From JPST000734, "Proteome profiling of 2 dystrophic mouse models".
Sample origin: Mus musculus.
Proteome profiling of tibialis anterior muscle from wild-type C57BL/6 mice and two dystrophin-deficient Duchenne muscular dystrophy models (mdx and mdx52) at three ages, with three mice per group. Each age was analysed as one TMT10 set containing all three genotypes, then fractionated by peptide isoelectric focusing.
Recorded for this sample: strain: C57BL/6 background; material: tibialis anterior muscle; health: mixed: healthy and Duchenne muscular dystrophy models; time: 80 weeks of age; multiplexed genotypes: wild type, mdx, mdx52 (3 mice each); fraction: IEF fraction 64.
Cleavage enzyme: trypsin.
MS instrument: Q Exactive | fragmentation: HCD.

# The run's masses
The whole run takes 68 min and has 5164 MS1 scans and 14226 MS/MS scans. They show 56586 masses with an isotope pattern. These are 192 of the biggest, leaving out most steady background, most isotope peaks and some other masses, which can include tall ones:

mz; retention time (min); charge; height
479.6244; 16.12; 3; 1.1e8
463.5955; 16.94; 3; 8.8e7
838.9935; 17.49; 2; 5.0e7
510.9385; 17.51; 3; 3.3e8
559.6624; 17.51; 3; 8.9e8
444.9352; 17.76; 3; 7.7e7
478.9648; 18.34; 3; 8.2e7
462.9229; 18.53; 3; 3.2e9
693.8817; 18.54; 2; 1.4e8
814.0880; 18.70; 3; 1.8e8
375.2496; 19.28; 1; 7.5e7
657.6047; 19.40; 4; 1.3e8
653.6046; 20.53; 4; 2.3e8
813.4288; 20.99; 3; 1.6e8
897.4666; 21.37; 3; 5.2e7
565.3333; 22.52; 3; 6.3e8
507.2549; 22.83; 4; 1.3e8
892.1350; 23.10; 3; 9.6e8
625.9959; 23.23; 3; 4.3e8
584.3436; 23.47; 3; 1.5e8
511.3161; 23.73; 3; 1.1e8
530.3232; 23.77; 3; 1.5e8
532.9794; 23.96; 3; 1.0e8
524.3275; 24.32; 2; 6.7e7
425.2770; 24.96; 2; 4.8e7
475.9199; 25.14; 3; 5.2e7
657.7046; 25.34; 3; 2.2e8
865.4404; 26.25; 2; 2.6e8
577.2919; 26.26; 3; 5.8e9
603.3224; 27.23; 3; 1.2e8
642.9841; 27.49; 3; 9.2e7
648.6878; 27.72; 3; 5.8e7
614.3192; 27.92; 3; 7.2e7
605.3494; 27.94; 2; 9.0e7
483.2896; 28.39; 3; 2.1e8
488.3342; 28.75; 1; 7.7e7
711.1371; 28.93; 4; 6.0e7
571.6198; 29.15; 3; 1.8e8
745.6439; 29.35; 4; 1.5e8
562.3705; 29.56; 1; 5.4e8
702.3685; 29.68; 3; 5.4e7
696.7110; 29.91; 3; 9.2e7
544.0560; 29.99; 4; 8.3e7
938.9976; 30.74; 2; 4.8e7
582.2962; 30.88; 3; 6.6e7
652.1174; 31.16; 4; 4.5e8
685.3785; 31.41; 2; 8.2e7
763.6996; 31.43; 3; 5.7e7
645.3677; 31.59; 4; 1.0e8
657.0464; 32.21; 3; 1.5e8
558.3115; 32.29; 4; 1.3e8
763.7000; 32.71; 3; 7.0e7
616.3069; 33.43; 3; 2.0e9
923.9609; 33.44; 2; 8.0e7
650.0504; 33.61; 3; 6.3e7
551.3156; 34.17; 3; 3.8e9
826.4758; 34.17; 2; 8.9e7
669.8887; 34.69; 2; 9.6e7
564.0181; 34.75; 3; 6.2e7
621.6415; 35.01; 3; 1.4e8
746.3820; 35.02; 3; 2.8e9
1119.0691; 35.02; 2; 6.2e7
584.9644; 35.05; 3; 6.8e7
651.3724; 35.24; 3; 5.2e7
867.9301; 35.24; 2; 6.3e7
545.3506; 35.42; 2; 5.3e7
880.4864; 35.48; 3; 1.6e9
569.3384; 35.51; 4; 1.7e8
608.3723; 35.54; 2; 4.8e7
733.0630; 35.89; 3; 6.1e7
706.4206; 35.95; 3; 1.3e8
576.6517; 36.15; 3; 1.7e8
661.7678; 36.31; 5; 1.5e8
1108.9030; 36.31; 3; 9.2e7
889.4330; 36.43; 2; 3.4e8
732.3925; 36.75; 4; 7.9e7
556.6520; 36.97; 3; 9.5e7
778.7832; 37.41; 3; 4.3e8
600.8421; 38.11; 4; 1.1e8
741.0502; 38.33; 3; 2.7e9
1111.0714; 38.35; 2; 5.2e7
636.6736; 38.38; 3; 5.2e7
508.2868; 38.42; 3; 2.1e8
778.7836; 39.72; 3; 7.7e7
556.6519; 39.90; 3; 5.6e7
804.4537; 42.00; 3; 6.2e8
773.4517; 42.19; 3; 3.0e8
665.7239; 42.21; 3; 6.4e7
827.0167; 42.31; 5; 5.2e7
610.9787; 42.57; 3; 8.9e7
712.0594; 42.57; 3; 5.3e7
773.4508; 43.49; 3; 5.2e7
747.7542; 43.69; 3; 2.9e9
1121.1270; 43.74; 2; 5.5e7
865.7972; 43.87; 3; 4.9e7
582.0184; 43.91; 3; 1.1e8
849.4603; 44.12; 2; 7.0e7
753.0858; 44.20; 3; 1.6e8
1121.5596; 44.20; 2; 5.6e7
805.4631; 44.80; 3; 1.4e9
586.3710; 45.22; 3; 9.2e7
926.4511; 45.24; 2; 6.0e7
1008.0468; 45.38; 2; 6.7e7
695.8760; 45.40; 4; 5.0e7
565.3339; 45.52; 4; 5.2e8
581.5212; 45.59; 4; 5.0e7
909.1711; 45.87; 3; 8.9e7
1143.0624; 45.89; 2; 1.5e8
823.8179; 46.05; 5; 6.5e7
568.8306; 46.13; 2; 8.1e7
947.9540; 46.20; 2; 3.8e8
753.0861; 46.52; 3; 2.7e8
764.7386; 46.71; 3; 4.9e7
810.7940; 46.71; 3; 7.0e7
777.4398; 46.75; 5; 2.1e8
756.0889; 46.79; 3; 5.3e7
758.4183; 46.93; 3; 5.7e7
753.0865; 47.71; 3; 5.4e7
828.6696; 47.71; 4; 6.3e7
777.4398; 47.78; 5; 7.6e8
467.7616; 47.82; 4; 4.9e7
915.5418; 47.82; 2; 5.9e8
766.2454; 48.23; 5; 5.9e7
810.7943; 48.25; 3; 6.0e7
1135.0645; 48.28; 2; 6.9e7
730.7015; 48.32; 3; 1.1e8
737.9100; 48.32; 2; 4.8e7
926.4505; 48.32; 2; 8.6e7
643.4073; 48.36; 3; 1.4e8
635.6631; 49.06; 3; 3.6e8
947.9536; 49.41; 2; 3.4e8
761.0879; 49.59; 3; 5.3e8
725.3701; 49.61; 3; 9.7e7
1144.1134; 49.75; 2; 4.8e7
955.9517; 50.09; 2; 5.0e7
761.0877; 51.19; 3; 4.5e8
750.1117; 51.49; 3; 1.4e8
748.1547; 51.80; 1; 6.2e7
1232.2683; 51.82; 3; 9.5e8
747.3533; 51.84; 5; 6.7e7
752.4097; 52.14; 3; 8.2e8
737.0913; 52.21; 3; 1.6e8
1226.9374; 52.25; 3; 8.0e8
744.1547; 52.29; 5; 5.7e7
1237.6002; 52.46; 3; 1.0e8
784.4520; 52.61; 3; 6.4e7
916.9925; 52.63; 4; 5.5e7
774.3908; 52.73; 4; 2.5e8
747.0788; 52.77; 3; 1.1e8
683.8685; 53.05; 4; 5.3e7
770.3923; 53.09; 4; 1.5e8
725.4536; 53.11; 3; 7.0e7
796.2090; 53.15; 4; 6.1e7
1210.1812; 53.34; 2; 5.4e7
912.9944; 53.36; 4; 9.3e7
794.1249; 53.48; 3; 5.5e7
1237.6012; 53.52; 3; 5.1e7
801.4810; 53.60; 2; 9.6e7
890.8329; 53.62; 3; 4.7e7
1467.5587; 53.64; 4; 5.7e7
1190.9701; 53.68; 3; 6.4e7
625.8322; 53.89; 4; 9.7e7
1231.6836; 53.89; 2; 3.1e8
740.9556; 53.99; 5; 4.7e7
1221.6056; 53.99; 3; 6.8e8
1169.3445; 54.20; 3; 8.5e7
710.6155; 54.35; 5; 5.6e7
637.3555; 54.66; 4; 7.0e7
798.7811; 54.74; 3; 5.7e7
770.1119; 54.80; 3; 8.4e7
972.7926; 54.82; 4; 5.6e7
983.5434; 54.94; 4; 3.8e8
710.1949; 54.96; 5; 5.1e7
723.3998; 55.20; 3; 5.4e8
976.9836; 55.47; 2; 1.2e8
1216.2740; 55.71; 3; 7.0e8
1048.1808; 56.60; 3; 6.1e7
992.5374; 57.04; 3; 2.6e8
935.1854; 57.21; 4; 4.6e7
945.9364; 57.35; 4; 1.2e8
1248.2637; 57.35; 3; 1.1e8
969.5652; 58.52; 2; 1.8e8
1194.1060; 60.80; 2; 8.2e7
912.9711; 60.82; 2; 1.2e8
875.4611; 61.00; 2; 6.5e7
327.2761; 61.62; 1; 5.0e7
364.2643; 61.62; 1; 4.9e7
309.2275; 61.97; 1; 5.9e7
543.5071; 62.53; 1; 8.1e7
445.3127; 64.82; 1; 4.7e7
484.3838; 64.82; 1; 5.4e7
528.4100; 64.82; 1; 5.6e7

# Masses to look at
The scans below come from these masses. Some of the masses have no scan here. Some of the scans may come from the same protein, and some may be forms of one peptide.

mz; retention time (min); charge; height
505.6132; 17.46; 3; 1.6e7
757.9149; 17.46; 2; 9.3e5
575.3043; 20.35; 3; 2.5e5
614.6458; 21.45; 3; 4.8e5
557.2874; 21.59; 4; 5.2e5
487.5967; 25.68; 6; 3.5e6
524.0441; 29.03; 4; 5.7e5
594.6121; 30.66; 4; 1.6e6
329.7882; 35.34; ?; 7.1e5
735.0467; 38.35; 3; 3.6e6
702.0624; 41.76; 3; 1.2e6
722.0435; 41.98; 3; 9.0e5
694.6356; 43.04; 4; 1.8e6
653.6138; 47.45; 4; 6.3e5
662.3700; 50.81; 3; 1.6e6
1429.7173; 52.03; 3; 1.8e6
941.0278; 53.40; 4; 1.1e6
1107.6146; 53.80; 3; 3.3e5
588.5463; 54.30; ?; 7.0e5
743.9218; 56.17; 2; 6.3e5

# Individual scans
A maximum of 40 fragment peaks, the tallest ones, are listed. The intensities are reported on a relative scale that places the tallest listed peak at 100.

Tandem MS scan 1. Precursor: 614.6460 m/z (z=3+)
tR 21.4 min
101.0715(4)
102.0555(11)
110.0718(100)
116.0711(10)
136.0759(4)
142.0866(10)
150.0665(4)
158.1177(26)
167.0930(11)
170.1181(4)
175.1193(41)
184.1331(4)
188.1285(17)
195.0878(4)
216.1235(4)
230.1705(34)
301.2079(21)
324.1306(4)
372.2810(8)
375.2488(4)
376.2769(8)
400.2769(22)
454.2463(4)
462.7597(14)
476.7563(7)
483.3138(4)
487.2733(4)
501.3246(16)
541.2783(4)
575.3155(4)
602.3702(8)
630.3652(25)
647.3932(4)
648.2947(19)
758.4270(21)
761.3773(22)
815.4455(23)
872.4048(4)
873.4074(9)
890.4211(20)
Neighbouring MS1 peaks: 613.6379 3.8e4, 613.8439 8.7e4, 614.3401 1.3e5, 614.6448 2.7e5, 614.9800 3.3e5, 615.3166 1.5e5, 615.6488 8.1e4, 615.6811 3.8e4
Leading candidate: (tmt)-AVTEQGHELSNE(me)ER
Assignment confidence: possible
Next best: (tmt)-AVTEQGHELSNEE(me)R, possible
Too few site-determining ions to place the modification firmly.
From: 14-3-3 protein beta/alpha (Ywhab, Q9CQV8)
Annotation (first sequence): y1 = 175.12 | y5 = 648.29 | y6 = 761.38 | y7 = 890.42 | b1 = 301.21 | b2 = 400.28 | b3 = 501.32 | b4 = 630.37 | b5 = 758.43 | b6 = 815.45 | b7 2+ = 476.76 | b8 2+ = 541.28 | y7-H2O = 872.40 | b3-H2O = 483.31 | a2 = 372.28 | a4 = 602.37 | internal GH-CO = 167.09 | internal GH = 195.09 | internal GHE = 324.13 | Imm-Q = 101.07 | Imm-E = 102.06 | Imm-H = 110.07 | cleaved tag = 230.17

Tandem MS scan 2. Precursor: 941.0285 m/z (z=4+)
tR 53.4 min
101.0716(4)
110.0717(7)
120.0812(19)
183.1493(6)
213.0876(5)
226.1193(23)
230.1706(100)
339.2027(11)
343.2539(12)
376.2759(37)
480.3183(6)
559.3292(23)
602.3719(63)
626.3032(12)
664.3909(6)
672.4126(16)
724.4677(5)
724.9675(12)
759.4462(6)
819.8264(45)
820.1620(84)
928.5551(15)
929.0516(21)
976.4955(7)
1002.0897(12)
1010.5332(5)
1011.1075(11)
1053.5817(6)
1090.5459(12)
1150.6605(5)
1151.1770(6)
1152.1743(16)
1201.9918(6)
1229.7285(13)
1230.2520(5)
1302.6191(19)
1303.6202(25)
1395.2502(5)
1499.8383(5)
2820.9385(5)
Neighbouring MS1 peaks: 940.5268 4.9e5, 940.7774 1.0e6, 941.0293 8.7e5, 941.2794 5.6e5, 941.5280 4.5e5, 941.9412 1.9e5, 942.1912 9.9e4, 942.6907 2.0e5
Leading candidate: (tmt)-ISELSGC(cam)NPDPQIVPFRGDYLVLK(tmt)PEK(tmt) via the M+2 peak
Assignment confidence: probable
Next best: -
From: L-2-hydroxyglutarate dehydrogenase, mitochondrial (L2hgdh, Q91YP0)
Annotation: y1 = 376.28 | y3 = 602.37 | y4 2+ = 480.32 | y8 2+ = 724.47 | y17 3+ = 819.83 | b1 = 343.25 | b3 = 559.33 | b4 = 672.41 | b5 = 759.45 | b7 = 976.50 | b8 = 1090.55 | b10 = 1302.62 | y13-NH3 2+ = 1002.09 | internal PD = 213.09 | internal PQ = 226.12 | internal PQI = 339.20 | Imm-Q = 101.07 | Imm-F = 120.08 | cleaved tag = 230.17 | y8 2+ M+1 = 724.97 | y17 3+ M+1 = 820.16 | b10 M+1 = 1303.62

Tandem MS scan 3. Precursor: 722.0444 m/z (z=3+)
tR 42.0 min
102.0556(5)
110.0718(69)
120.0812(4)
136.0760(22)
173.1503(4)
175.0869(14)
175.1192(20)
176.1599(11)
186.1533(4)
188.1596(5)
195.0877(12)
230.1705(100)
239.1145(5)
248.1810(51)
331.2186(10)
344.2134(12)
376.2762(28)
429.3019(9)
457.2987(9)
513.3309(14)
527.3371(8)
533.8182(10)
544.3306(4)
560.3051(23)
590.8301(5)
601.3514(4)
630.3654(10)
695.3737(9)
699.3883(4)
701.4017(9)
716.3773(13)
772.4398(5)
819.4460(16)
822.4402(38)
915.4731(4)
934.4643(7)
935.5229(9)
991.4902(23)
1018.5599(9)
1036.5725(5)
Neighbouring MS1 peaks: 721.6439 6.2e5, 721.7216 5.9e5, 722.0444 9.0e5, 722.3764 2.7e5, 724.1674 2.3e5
Leading candidate: (tmt)-NICYVITHGDAK(tmt)DQE
Assignment confidence: confident
Next best: -
From: Myosin regulatory light chain 11 (Myl11, P97457)
Annotation: y5 = 819.45 | y6 = 934.46 | y7 = 991.49 | b1 = 344.21 | b2 = 457.30 | b3 = 560.31 | b5 = 822.44 | b6 = 935.52 | b7 = 1036.57 | b7-H2O = 1018.56 | a2 = 429.30 | internal HG = 195.09 | internal TH = 239.11 | internal DAK(tmt) = 544.33 | internal K(tmt)DQ = 601.35 | Imm-E = 102.06 | Imm-H = 110.07 | Imm-Y = 136.08 | cleaved tag = 230.17

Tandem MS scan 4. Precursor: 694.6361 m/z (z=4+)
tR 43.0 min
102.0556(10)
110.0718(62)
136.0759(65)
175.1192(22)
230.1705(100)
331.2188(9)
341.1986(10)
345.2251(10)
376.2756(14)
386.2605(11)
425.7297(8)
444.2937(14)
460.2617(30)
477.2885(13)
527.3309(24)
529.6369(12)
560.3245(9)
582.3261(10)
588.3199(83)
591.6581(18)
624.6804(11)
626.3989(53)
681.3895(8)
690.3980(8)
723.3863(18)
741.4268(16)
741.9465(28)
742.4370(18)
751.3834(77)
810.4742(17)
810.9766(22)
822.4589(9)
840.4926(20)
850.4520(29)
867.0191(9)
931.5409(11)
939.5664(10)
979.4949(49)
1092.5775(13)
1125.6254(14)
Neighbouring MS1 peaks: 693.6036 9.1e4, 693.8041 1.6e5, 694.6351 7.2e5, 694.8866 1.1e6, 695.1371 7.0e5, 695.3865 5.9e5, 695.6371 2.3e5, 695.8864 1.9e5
Leading candidate: (tmt)-TEQYVELHK(tmt)GEVVDVM(ox)VIGR
Assignment confidence: confident
Next best: -
From: Gephyrin (Gphn, Q8BUV3)
Annotation: y1 = 175.12 | y3 = 345.23 | y4 = 444.29 | y6 = 690.40 | b1 = 331.22 | b2 = 460.26 | b3 = 588.32 | b4 = 751.38 | b5 = 850.45 | b6 = 979.49 | b7 = 1092.58 | b9 3+ = 529.64 | b10 2+ = 822.46 | b11 3+ = 591.66 | b12 3+ = 624.68 | y5-CH4SO = 527.33 | y6-CH4SO = 626.40 | y7-CH4SO = 741.43 | y8-CH4SO = 840.49 | y9-CH4SO = 939.57 | y11-CH4SO = 1125.63 | a3 = 560.32 | a4 = 723.39 | internal HK(tmt)GE = 681.39 | Imm-E = 102.06 | Imm-H = 110.07 | Imm-Y = 136.08 | cleaved tag = 230.17

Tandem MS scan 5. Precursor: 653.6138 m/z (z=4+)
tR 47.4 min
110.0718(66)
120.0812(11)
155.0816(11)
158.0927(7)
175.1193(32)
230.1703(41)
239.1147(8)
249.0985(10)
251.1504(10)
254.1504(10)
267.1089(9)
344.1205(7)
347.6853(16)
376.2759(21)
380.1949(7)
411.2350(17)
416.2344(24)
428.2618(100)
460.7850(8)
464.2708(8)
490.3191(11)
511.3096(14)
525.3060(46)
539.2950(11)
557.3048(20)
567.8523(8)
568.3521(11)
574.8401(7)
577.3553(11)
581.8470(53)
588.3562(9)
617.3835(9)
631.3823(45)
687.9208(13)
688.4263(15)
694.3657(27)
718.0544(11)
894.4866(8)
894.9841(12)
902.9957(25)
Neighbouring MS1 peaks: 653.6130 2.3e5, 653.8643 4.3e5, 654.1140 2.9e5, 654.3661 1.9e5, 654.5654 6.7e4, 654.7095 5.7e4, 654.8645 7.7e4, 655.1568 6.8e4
Leading candidate: (tmt)-ADFK(tmt)ELVLSNNDLHEPGVR
Assignment confidence: confident
Next best: -
From: Ribonuclease inhibitor (Rnh1, Q91VI7)
Annotation: y1 = 175.12 | y4 = 428.26 | y5 = 557.30 | y6 = 694.37 | y6 2+ = 347.69 | b2 = 416.23 | b4 2+ = 460.79 | b5 2+ = 525.31 | b6 2+ = 581.85 | b7 2+ = 631.38 | b8 2+ = 687.92 | b12 2+ = 903.00 | y1-NH3 = 158.09 | y4-NH3 = 411.24 | y5-H2O = 539.30 | b12-NH3 2+ = 894.49 | internal PG = 155.08 | internal HE-CO = 239.11 | internal HE-H2O = 249.10 | internal LH = 251.15 | internal PGV = 254.15 | internal HE = 267.11 | internal NND = 344.12 | internal LHE = 380.19 | Imm-H = 110.07 | Imm-F = 120.08 | cleaved tag = 230.17 | b8 2+ M+1 = 688.43 | b12-NH3 2+ M+1 = 894.98

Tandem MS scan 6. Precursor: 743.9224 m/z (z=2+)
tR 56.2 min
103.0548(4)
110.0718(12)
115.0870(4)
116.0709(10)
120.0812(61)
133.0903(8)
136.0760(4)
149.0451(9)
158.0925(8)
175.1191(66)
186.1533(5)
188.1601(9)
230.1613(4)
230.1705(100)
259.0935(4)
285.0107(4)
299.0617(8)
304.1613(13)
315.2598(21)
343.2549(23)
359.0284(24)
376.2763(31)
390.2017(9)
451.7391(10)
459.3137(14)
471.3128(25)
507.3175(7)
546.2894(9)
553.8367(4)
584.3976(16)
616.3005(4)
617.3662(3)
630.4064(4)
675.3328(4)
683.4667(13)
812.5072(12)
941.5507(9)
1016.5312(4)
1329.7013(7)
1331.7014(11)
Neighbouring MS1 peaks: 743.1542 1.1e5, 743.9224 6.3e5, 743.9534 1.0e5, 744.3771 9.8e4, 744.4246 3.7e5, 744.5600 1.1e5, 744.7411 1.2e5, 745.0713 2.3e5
Leading candidate: (tmt)-IQLVEEELD(me)R
Assignment confidence: likely
Next best: (tmt)-IQLVEEE(me)LDR, unlikely
Too few site-determining ions to place the modification firmly.
From: Tropomyosin alpha-1 chain (Tpm1, P58771) (or a close relative)
Annotation (first sequence): y1 = 175.12 | y2 = 304.16 | y4 = 546.29 | y5 = 675.33 | y8 = 1016.53 | b1 = 343.25 | b2 = 471.31 | b3 = 584.40 | b4 = 683.47 | b5 = 812.51 | b6 = 941.55 | y1-NH3 = 158.09 | a1 = 315.26 | cleaved tag = 230.17

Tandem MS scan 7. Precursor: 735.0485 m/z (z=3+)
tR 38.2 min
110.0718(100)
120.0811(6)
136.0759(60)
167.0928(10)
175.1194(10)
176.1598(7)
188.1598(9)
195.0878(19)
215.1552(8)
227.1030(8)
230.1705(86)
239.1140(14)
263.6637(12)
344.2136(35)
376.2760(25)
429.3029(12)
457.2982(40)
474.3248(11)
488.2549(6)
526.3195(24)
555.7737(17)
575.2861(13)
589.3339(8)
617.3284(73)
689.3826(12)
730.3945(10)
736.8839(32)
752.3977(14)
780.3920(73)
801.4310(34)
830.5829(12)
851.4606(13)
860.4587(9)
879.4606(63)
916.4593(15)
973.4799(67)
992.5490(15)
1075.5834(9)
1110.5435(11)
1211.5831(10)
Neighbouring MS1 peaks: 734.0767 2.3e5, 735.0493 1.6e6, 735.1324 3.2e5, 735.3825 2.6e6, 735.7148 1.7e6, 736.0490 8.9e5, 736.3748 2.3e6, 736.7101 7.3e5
Relative to scan 3, this peptide measures about 39.01 Da heavier. Shared peaks include that scan's b1 and b2. Moved by the same mass: that scan's y6 to 973.48 (y7 here).
Leading candidate: (tmt)-NIC(cam)YVITHGDAK(tmt)D(-h2o)QE
Assignment confidence: likely
Next best: (tmt)-NIC(cam)YVITHGDAK(tmt)DQE(-h2o), unlikely
Too few site-determining ions to place the modification firmly.
From: Myosin regulatory light chain 11 (Myl11, P97457)
Annotation (first sequence): y4 = 730.39 | y5 = 801.43 | y6 = 916.46 | y7 = 973.48 | y8 = 1110.54 | y8 2+ = 555.77 | y9 = 1211.58 | b1 = 344.21 | b2 = 457.30 | b3 = 617.33 | b4 = 780.39 | b5 = 879.46 | b6 = 992.55 | b7-H2O = 1075.58 | a2 = 429.30 | a3 = 589.33 | a4 = 752.40 | a5 = 851.46 | internal HG-CO = 167.09 | internal HG = 195.09 | internal TH = 239.11 | internal AK(tmt)D(-h2o) = 526.32 | Imm-H = 110.07 | Imm-Y = 136.08 | cleaved tag = 230.17

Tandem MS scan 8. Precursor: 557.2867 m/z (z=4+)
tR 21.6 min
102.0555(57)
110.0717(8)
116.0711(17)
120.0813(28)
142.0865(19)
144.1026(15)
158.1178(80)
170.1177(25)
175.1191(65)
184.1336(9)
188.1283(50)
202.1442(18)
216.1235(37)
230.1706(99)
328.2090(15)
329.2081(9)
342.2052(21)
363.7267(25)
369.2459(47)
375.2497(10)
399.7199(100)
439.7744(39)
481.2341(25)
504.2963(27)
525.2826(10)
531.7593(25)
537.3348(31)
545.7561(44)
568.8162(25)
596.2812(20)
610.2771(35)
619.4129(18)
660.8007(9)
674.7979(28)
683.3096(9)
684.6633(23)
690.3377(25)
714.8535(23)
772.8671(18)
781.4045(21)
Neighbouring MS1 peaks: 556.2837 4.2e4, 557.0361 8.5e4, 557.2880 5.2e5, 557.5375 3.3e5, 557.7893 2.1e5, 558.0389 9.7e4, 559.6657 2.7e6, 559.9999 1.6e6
Leading candidate: (tmt)-RPAEDM(diox)EEEQAFK(tmt)R
Assignment confidence: probable
Next best: -
From: Heterogeneous nuclear ribonucleoprotein K (Hnrnpk, P61979)
Annotation: y1 = 175.12 | y5 2+ = 439.77 | y6 2+ = 504.30 | y7 2+ = 568.82 | y9 2+ = 714.85 | b4 2+ = 342.21 | b5 2+ = 399.72 | b6 2+ = 481.23 | b7 2+ = 545.76 | b8 2+ = 610.28 | b9 2+ = 674.80 | b3-NH3 = 537.33 | b5-NH3 = 781.40 | Imm-E = 102.06 | Imm-F = 120.08 | cleaved tag = 230.17

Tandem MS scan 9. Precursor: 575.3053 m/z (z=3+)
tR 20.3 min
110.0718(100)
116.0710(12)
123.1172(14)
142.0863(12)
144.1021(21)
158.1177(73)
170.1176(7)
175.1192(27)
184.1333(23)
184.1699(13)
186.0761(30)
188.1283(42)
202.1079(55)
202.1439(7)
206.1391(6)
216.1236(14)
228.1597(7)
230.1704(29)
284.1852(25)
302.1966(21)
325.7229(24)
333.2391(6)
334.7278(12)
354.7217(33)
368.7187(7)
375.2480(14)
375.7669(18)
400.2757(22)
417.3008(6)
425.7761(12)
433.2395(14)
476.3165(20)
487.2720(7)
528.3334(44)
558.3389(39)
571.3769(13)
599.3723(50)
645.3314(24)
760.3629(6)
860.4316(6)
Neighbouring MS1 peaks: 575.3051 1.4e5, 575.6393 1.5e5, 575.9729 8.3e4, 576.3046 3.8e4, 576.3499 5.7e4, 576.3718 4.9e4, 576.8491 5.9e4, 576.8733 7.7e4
Leading candidate: (tmt)-GIQAHEVDNEVQR
Assignment confidence: confident
Next best: -
From: ABC-type organic anion transporter ABCA8A (Abca8a, Q8K442)
Annotation: y1 = 175.12 | y5 = 645.33 | y6 = 760.36 | b2 = 400.28 | b3 = 528.33 | b4 = 599.37 | b5 2+ = 368.72 | b6 2+ = 433.24 | a4 = 571.38 | Imm-H = 110.07 | cleaved tag = 230.17

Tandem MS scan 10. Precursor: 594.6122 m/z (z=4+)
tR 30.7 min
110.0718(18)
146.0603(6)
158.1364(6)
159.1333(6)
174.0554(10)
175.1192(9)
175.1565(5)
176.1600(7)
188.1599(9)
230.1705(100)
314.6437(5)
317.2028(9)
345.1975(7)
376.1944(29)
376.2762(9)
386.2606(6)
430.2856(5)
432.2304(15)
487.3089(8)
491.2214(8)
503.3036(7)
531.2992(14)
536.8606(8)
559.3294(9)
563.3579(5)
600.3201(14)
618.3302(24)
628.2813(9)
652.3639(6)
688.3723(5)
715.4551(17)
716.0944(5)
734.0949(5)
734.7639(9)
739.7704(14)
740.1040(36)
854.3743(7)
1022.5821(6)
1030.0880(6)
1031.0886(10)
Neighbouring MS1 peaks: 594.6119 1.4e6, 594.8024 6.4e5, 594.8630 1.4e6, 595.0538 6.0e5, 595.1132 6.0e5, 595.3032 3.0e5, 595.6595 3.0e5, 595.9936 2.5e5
Leading candidate: (tmt)-SIEEEK(tmt)EK(tmt)PK(tmt)LE
Assignment confidence: probable
Next best: -
From: Androgen-induced gene 1 protein (Aig1, Q9D8B1)
Annotation: y4 = 715.46 | y5 2+ = 536.86 | y8 3+ = 563.36 | b1 = 317.20 | b2 = 430.29 | b3 = 559.33 | b4 = 688.37 | b7 2+ = 652.36 | cleaved tag = 230.17

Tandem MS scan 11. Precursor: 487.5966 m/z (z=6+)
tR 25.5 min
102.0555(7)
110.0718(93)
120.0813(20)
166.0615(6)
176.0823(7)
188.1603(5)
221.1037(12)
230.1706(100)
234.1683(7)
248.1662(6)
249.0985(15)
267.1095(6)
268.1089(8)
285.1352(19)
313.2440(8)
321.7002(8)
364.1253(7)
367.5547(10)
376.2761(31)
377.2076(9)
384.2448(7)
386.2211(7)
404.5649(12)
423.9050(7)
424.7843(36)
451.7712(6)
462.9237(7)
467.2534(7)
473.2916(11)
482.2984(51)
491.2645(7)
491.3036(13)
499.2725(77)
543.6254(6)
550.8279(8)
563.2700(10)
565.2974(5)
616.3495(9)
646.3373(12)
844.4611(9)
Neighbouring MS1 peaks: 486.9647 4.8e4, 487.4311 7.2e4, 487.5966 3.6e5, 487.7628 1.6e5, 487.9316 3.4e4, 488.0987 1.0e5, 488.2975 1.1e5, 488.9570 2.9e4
Leading candidate: (tmt)-M(ox)ADFHK(tmt)EELDEHDK(tmt)DK(tmt) via the M+1 peak
Assignment confidence: probable
Next best: -
From: Thyroid hormone receptor-associated protein 3 (Thrap3, Q569Z6)
Annotation: y1 = 376.28 | y2 = 491.30 | y3 2+ = 424.78 | y4 2+ = 482.30 | y5 2+ = 550.83 | y5 3+ = 367.55 | b1 = 377.21 | b3 = 563.27 | y2-H2O = 473.29 | b2-CH4SO = 384.24 | b3-CH4SO = 499.27 | b4-CH4SO = 646.34 | internal EH-H2O = 249.10 | internal EH = 267.11 | internal FH = 285.14 | internal K(tmt)EE = 616.35 | Imm-E = 102.06 | Imm-H = 110.07 | Imm-F = 120.08 | cleaved tag = 230.17

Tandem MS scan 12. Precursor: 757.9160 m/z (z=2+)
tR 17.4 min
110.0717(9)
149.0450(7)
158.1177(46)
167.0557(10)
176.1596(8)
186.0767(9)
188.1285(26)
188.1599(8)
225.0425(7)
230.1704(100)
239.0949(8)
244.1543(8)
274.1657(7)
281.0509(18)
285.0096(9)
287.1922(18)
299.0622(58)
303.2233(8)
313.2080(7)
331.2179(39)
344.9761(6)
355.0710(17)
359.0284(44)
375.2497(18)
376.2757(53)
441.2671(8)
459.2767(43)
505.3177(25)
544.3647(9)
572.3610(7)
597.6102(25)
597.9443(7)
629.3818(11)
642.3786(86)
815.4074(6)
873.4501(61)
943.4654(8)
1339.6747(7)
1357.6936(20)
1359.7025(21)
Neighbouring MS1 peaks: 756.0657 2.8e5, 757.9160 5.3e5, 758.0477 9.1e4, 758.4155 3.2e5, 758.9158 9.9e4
Leading candidate: (tmt)-TQLGEDHEK(tmt)
Assignment confidence: confident
Next best: -
From: Clustered mitochondria protein homolog (Cluh, Q5SW19)
Annotation: y1 = 376.28 | y2 = 505.32 | y3 = 642.38 | y6 = 943.47 | b1 = 331.22 | b2 = 459.28 | b3 = 572.36 | b4 = 629.38 | b6 = 873.45 | b2-H2O = 441.27 | a1 = 303.22 | a3 = 544.36 | Imm-H = 110.07 | cleaved tag = 230.17

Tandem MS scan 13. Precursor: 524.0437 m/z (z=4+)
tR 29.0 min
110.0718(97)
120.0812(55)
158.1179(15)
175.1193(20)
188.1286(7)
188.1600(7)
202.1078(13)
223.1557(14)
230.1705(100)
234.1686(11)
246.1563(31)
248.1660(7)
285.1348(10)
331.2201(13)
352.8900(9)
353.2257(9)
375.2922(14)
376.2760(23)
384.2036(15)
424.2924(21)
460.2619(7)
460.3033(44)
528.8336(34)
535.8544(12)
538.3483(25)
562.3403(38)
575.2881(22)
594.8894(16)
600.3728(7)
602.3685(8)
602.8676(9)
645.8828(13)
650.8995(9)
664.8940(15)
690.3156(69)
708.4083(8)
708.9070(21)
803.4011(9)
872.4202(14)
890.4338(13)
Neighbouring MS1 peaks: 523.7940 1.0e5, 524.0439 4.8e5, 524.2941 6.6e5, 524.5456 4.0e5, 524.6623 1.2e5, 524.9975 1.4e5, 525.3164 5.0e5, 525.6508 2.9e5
Leading candidate: (tmt)-TEDDLSFHK(tmt)GEK(tmt)
Assignment confidence: confident
Next best: -
From: Tyrosine-protein kinase Fyn (Fyn, P39688)
Annotation: y1 = 376.28 | y3 = 562.34 | y4 2+ = 460.30 | y5 2+ = 528.83 | y5 3+ = 352.89 | y6 2+ = 602.37 | y7 2+ = 645.88 | b1 = 331.22 | b2 = 460.26 | b3 = 575.29 | b4 = 690.32 | b5 = 803.40 | b6 = 890.43 | b6-H2O = 872.42 | internal FH = 285.13 | Imm-H = 110.07 | Imm-F = 120.08 | cleaved tag = 230.17 | y5 3+ M+1 = 353.23 | y6 2+ M+1 = 602.87

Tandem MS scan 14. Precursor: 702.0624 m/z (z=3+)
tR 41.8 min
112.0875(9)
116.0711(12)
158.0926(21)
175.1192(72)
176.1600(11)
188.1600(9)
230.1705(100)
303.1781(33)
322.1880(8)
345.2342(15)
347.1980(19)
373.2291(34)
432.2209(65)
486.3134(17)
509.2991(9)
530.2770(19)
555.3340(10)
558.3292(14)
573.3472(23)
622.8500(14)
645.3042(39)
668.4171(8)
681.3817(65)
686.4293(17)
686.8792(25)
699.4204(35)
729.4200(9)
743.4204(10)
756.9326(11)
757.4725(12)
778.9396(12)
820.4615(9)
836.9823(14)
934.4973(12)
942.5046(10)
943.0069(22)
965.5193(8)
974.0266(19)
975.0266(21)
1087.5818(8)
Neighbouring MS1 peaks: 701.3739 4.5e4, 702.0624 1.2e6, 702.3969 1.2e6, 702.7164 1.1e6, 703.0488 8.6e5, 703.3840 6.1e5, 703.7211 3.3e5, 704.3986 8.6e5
Leading candidate: (tmt)-E(me)LSLASNELK(tmt)DEGAR
Assignment confidence: probable
Next best: -
From: Ribonuclease inhibitor (Rnh1, Q91VI7)
Annotation: y1 = 175.12 | y3 = 303.18 | y4 = 432.22 | y7 2+ = 509.30 | b1 = 373.23 | b2 = 486.31 | b3 = 573.35 | b4 = 686.43 | b5 = 757.47 | b8 = 1087.58 | b11 2+ = 836.98 | y1-NH3 = 158.09 | b3-H2O = 555.33 | b4-H2O = 668.42 | a1 = 345.23 | Imm-R-NH3 = 112.09 | cleaved tag = 230.17

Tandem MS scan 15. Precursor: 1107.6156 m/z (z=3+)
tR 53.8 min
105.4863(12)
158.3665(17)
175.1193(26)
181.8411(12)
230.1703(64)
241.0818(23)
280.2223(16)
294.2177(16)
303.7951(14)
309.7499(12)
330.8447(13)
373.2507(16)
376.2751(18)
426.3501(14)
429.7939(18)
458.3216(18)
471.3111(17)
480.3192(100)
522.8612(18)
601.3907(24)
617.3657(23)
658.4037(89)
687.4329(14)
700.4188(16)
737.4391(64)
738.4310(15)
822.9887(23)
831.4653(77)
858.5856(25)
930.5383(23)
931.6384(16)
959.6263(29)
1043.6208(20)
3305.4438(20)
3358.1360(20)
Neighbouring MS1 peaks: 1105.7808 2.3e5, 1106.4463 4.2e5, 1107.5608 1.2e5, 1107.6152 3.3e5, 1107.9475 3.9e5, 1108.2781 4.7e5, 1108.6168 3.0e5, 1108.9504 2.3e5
Leading candidate: (tmt)-K(tmt)GTITIQDTGIGM(ox)TQEELVSNLGTIAR
Assignment confidence: probable
Next best: -
From: Heat shock protein 75 kDa, mitochondrial (Trap1, Q9CQN1)
Annotation: y1 = 175.12 | y8 = 831.47 | y9 = 930.54 | y10 = 1043.62 | b1 2+ = 294.22 | b3 2+ = 373.25 | b4 = 858.59 | b4 2+ = 429.79 | b5 = 959.63 | b5 2+ = 480.32 | b8 2+ = 658.40 | b10 2+ = 737.44 | b5-H2O 2+ = 471.31 | b9-NH3 2+ = 700.42 | a5 = 931.64 | cleaved tag = 230.17

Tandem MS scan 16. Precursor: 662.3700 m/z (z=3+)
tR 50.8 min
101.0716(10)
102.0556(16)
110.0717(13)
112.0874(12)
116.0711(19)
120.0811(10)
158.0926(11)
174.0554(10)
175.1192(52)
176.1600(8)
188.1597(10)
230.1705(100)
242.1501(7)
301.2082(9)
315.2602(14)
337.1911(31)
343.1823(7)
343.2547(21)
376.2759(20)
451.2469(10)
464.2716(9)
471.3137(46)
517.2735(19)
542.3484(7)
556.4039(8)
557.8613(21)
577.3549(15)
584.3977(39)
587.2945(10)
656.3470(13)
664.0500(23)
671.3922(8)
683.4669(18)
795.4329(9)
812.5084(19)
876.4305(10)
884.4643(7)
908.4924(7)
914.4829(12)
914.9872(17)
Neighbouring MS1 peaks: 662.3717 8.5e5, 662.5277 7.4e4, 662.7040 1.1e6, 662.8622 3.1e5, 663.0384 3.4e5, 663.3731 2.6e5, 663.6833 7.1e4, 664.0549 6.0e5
Leading candidate: (tmt)-IQLVEEE(me)LDRAQE(me)R
Assignment confidence: possible
Next best: (tmt)-IQLVEE(me)ELDRAQE(me)R, possible
Too few site-determining ions to place the modification firmly.
From: Tropomyosin alpha-1 chain (Tpm1, P58771) (or a close relative)
Annotation (first sequence): y1 = 175.12 | y4 = 517.27 | y5 2+ = 337.19 | y7 2+ = 451.25 | y9 2+ = 587.29 | b1 = 343.25 | b2 = 471.31 | b3 = 584.40 | b4 = 683.47 | b5 = 812.51 | y1-NH3 = 158.09 | y5-NH3 = 656.35 | y7-NH3 = 884.46 | a1 = 315.26 | a3 = 556.40 | internal QL = 242.15 | Imm-Q = 101.07 | Imm-E = 102.06 | Imm-R-NH3 = 112.09 | cleaved tag = 230.17

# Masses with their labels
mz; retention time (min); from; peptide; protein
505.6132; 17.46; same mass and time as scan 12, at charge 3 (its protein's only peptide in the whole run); (tmt)-TQLGEDHEK(tmt); Cluh (rests on one peptide)
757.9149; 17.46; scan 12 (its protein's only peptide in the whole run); (tmt)-TQLGEDHEK(tmt); Cluh (rests on one peptide)
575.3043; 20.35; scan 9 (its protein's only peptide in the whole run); (tmt)-GIQAHEVDNEVQR; Abca8a (rests on one peptide)
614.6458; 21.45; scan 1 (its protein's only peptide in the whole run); (tmt)-AVTEQGHELSNE(me)ER (site uncertain); Ywhab (rests on one peptide)
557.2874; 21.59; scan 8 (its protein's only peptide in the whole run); (tmt)-RPAEDM(diox)EEEQAFK(tmt)R; Hnrnpk (rests on one peptide)
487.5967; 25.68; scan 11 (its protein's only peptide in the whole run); (tmt)-M(ox)ADFHK(tmt)EELDEHDK(tmt)DK(tmt) via the M+1 peak; Thrap3 (rests on one peptide)
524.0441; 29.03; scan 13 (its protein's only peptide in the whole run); (tmt)-TEDDLSFHK(tmt)GEK(tmt); Fyn (rests on one peptide)
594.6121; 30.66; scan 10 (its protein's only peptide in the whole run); (tmt)-SIEEEK(tmt)EK(tmt)PK(tmt)LE; Aig1 (rests on one peptide)
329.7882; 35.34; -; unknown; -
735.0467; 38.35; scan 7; (tmt)-NIC(cam)YVITHGDAK(tmt)D(-h2o)QE (site uncertain); Myl11
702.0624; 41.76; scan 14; (tmt)-E(me)LSLASNELK(tmt)DEGAR; Rnh1
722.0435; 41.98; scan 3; (tmt)-NICYVITHGDAK(tmt)DQE; Myl11
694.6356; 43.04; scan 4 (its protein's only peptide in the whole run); (tmt)-TEQYVELHK(tmt)GEVVDVM(ox)VIGR; Gphn (rests on one peptide)
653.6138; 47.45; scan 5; (tmt)-ADFK(tmt)ELVLSNNDLHEPGVR; Rnh1
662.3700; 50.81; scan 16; (tmt)-IQLVEEE(me)LDRAQE(me)R (site uncertain); Tpm1 (or a close relative)
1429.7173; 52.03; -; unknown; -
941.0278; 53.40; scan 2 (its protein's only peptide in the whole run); (tmt)-ISELSGC(cam)NPDPQIVPFRGDYLVLK(tmt)PEK(tmt) via the M+2 peak; L2hgdh (rests on one peptide)
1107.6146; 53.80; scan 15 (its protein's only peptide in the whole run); (tmt)-K(tmt)GTITIQDTGIGM(ox)TQEELVSNLGTIAR; Trap1 (rests on one peptide)
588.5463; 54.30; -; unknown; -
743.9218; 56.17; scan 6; (tmt)-IQLVEEELD(me)R (site uncertain); Tpm1 (or a close relative)

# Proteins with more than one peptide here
- Scans 5 and 14: 2 peptides of Ribonuclease inhibitor (Rnh1, Q91VI7). These scans cover residues 165-183 and 283-297 of its 456 residues.
- Scans 6 and 16: 2 peptides of Tropomyosin alpha-1 chain (Tpm1, P58771). These scans cover residues 92-105 of its 284 residues. Each could also come from a close relative.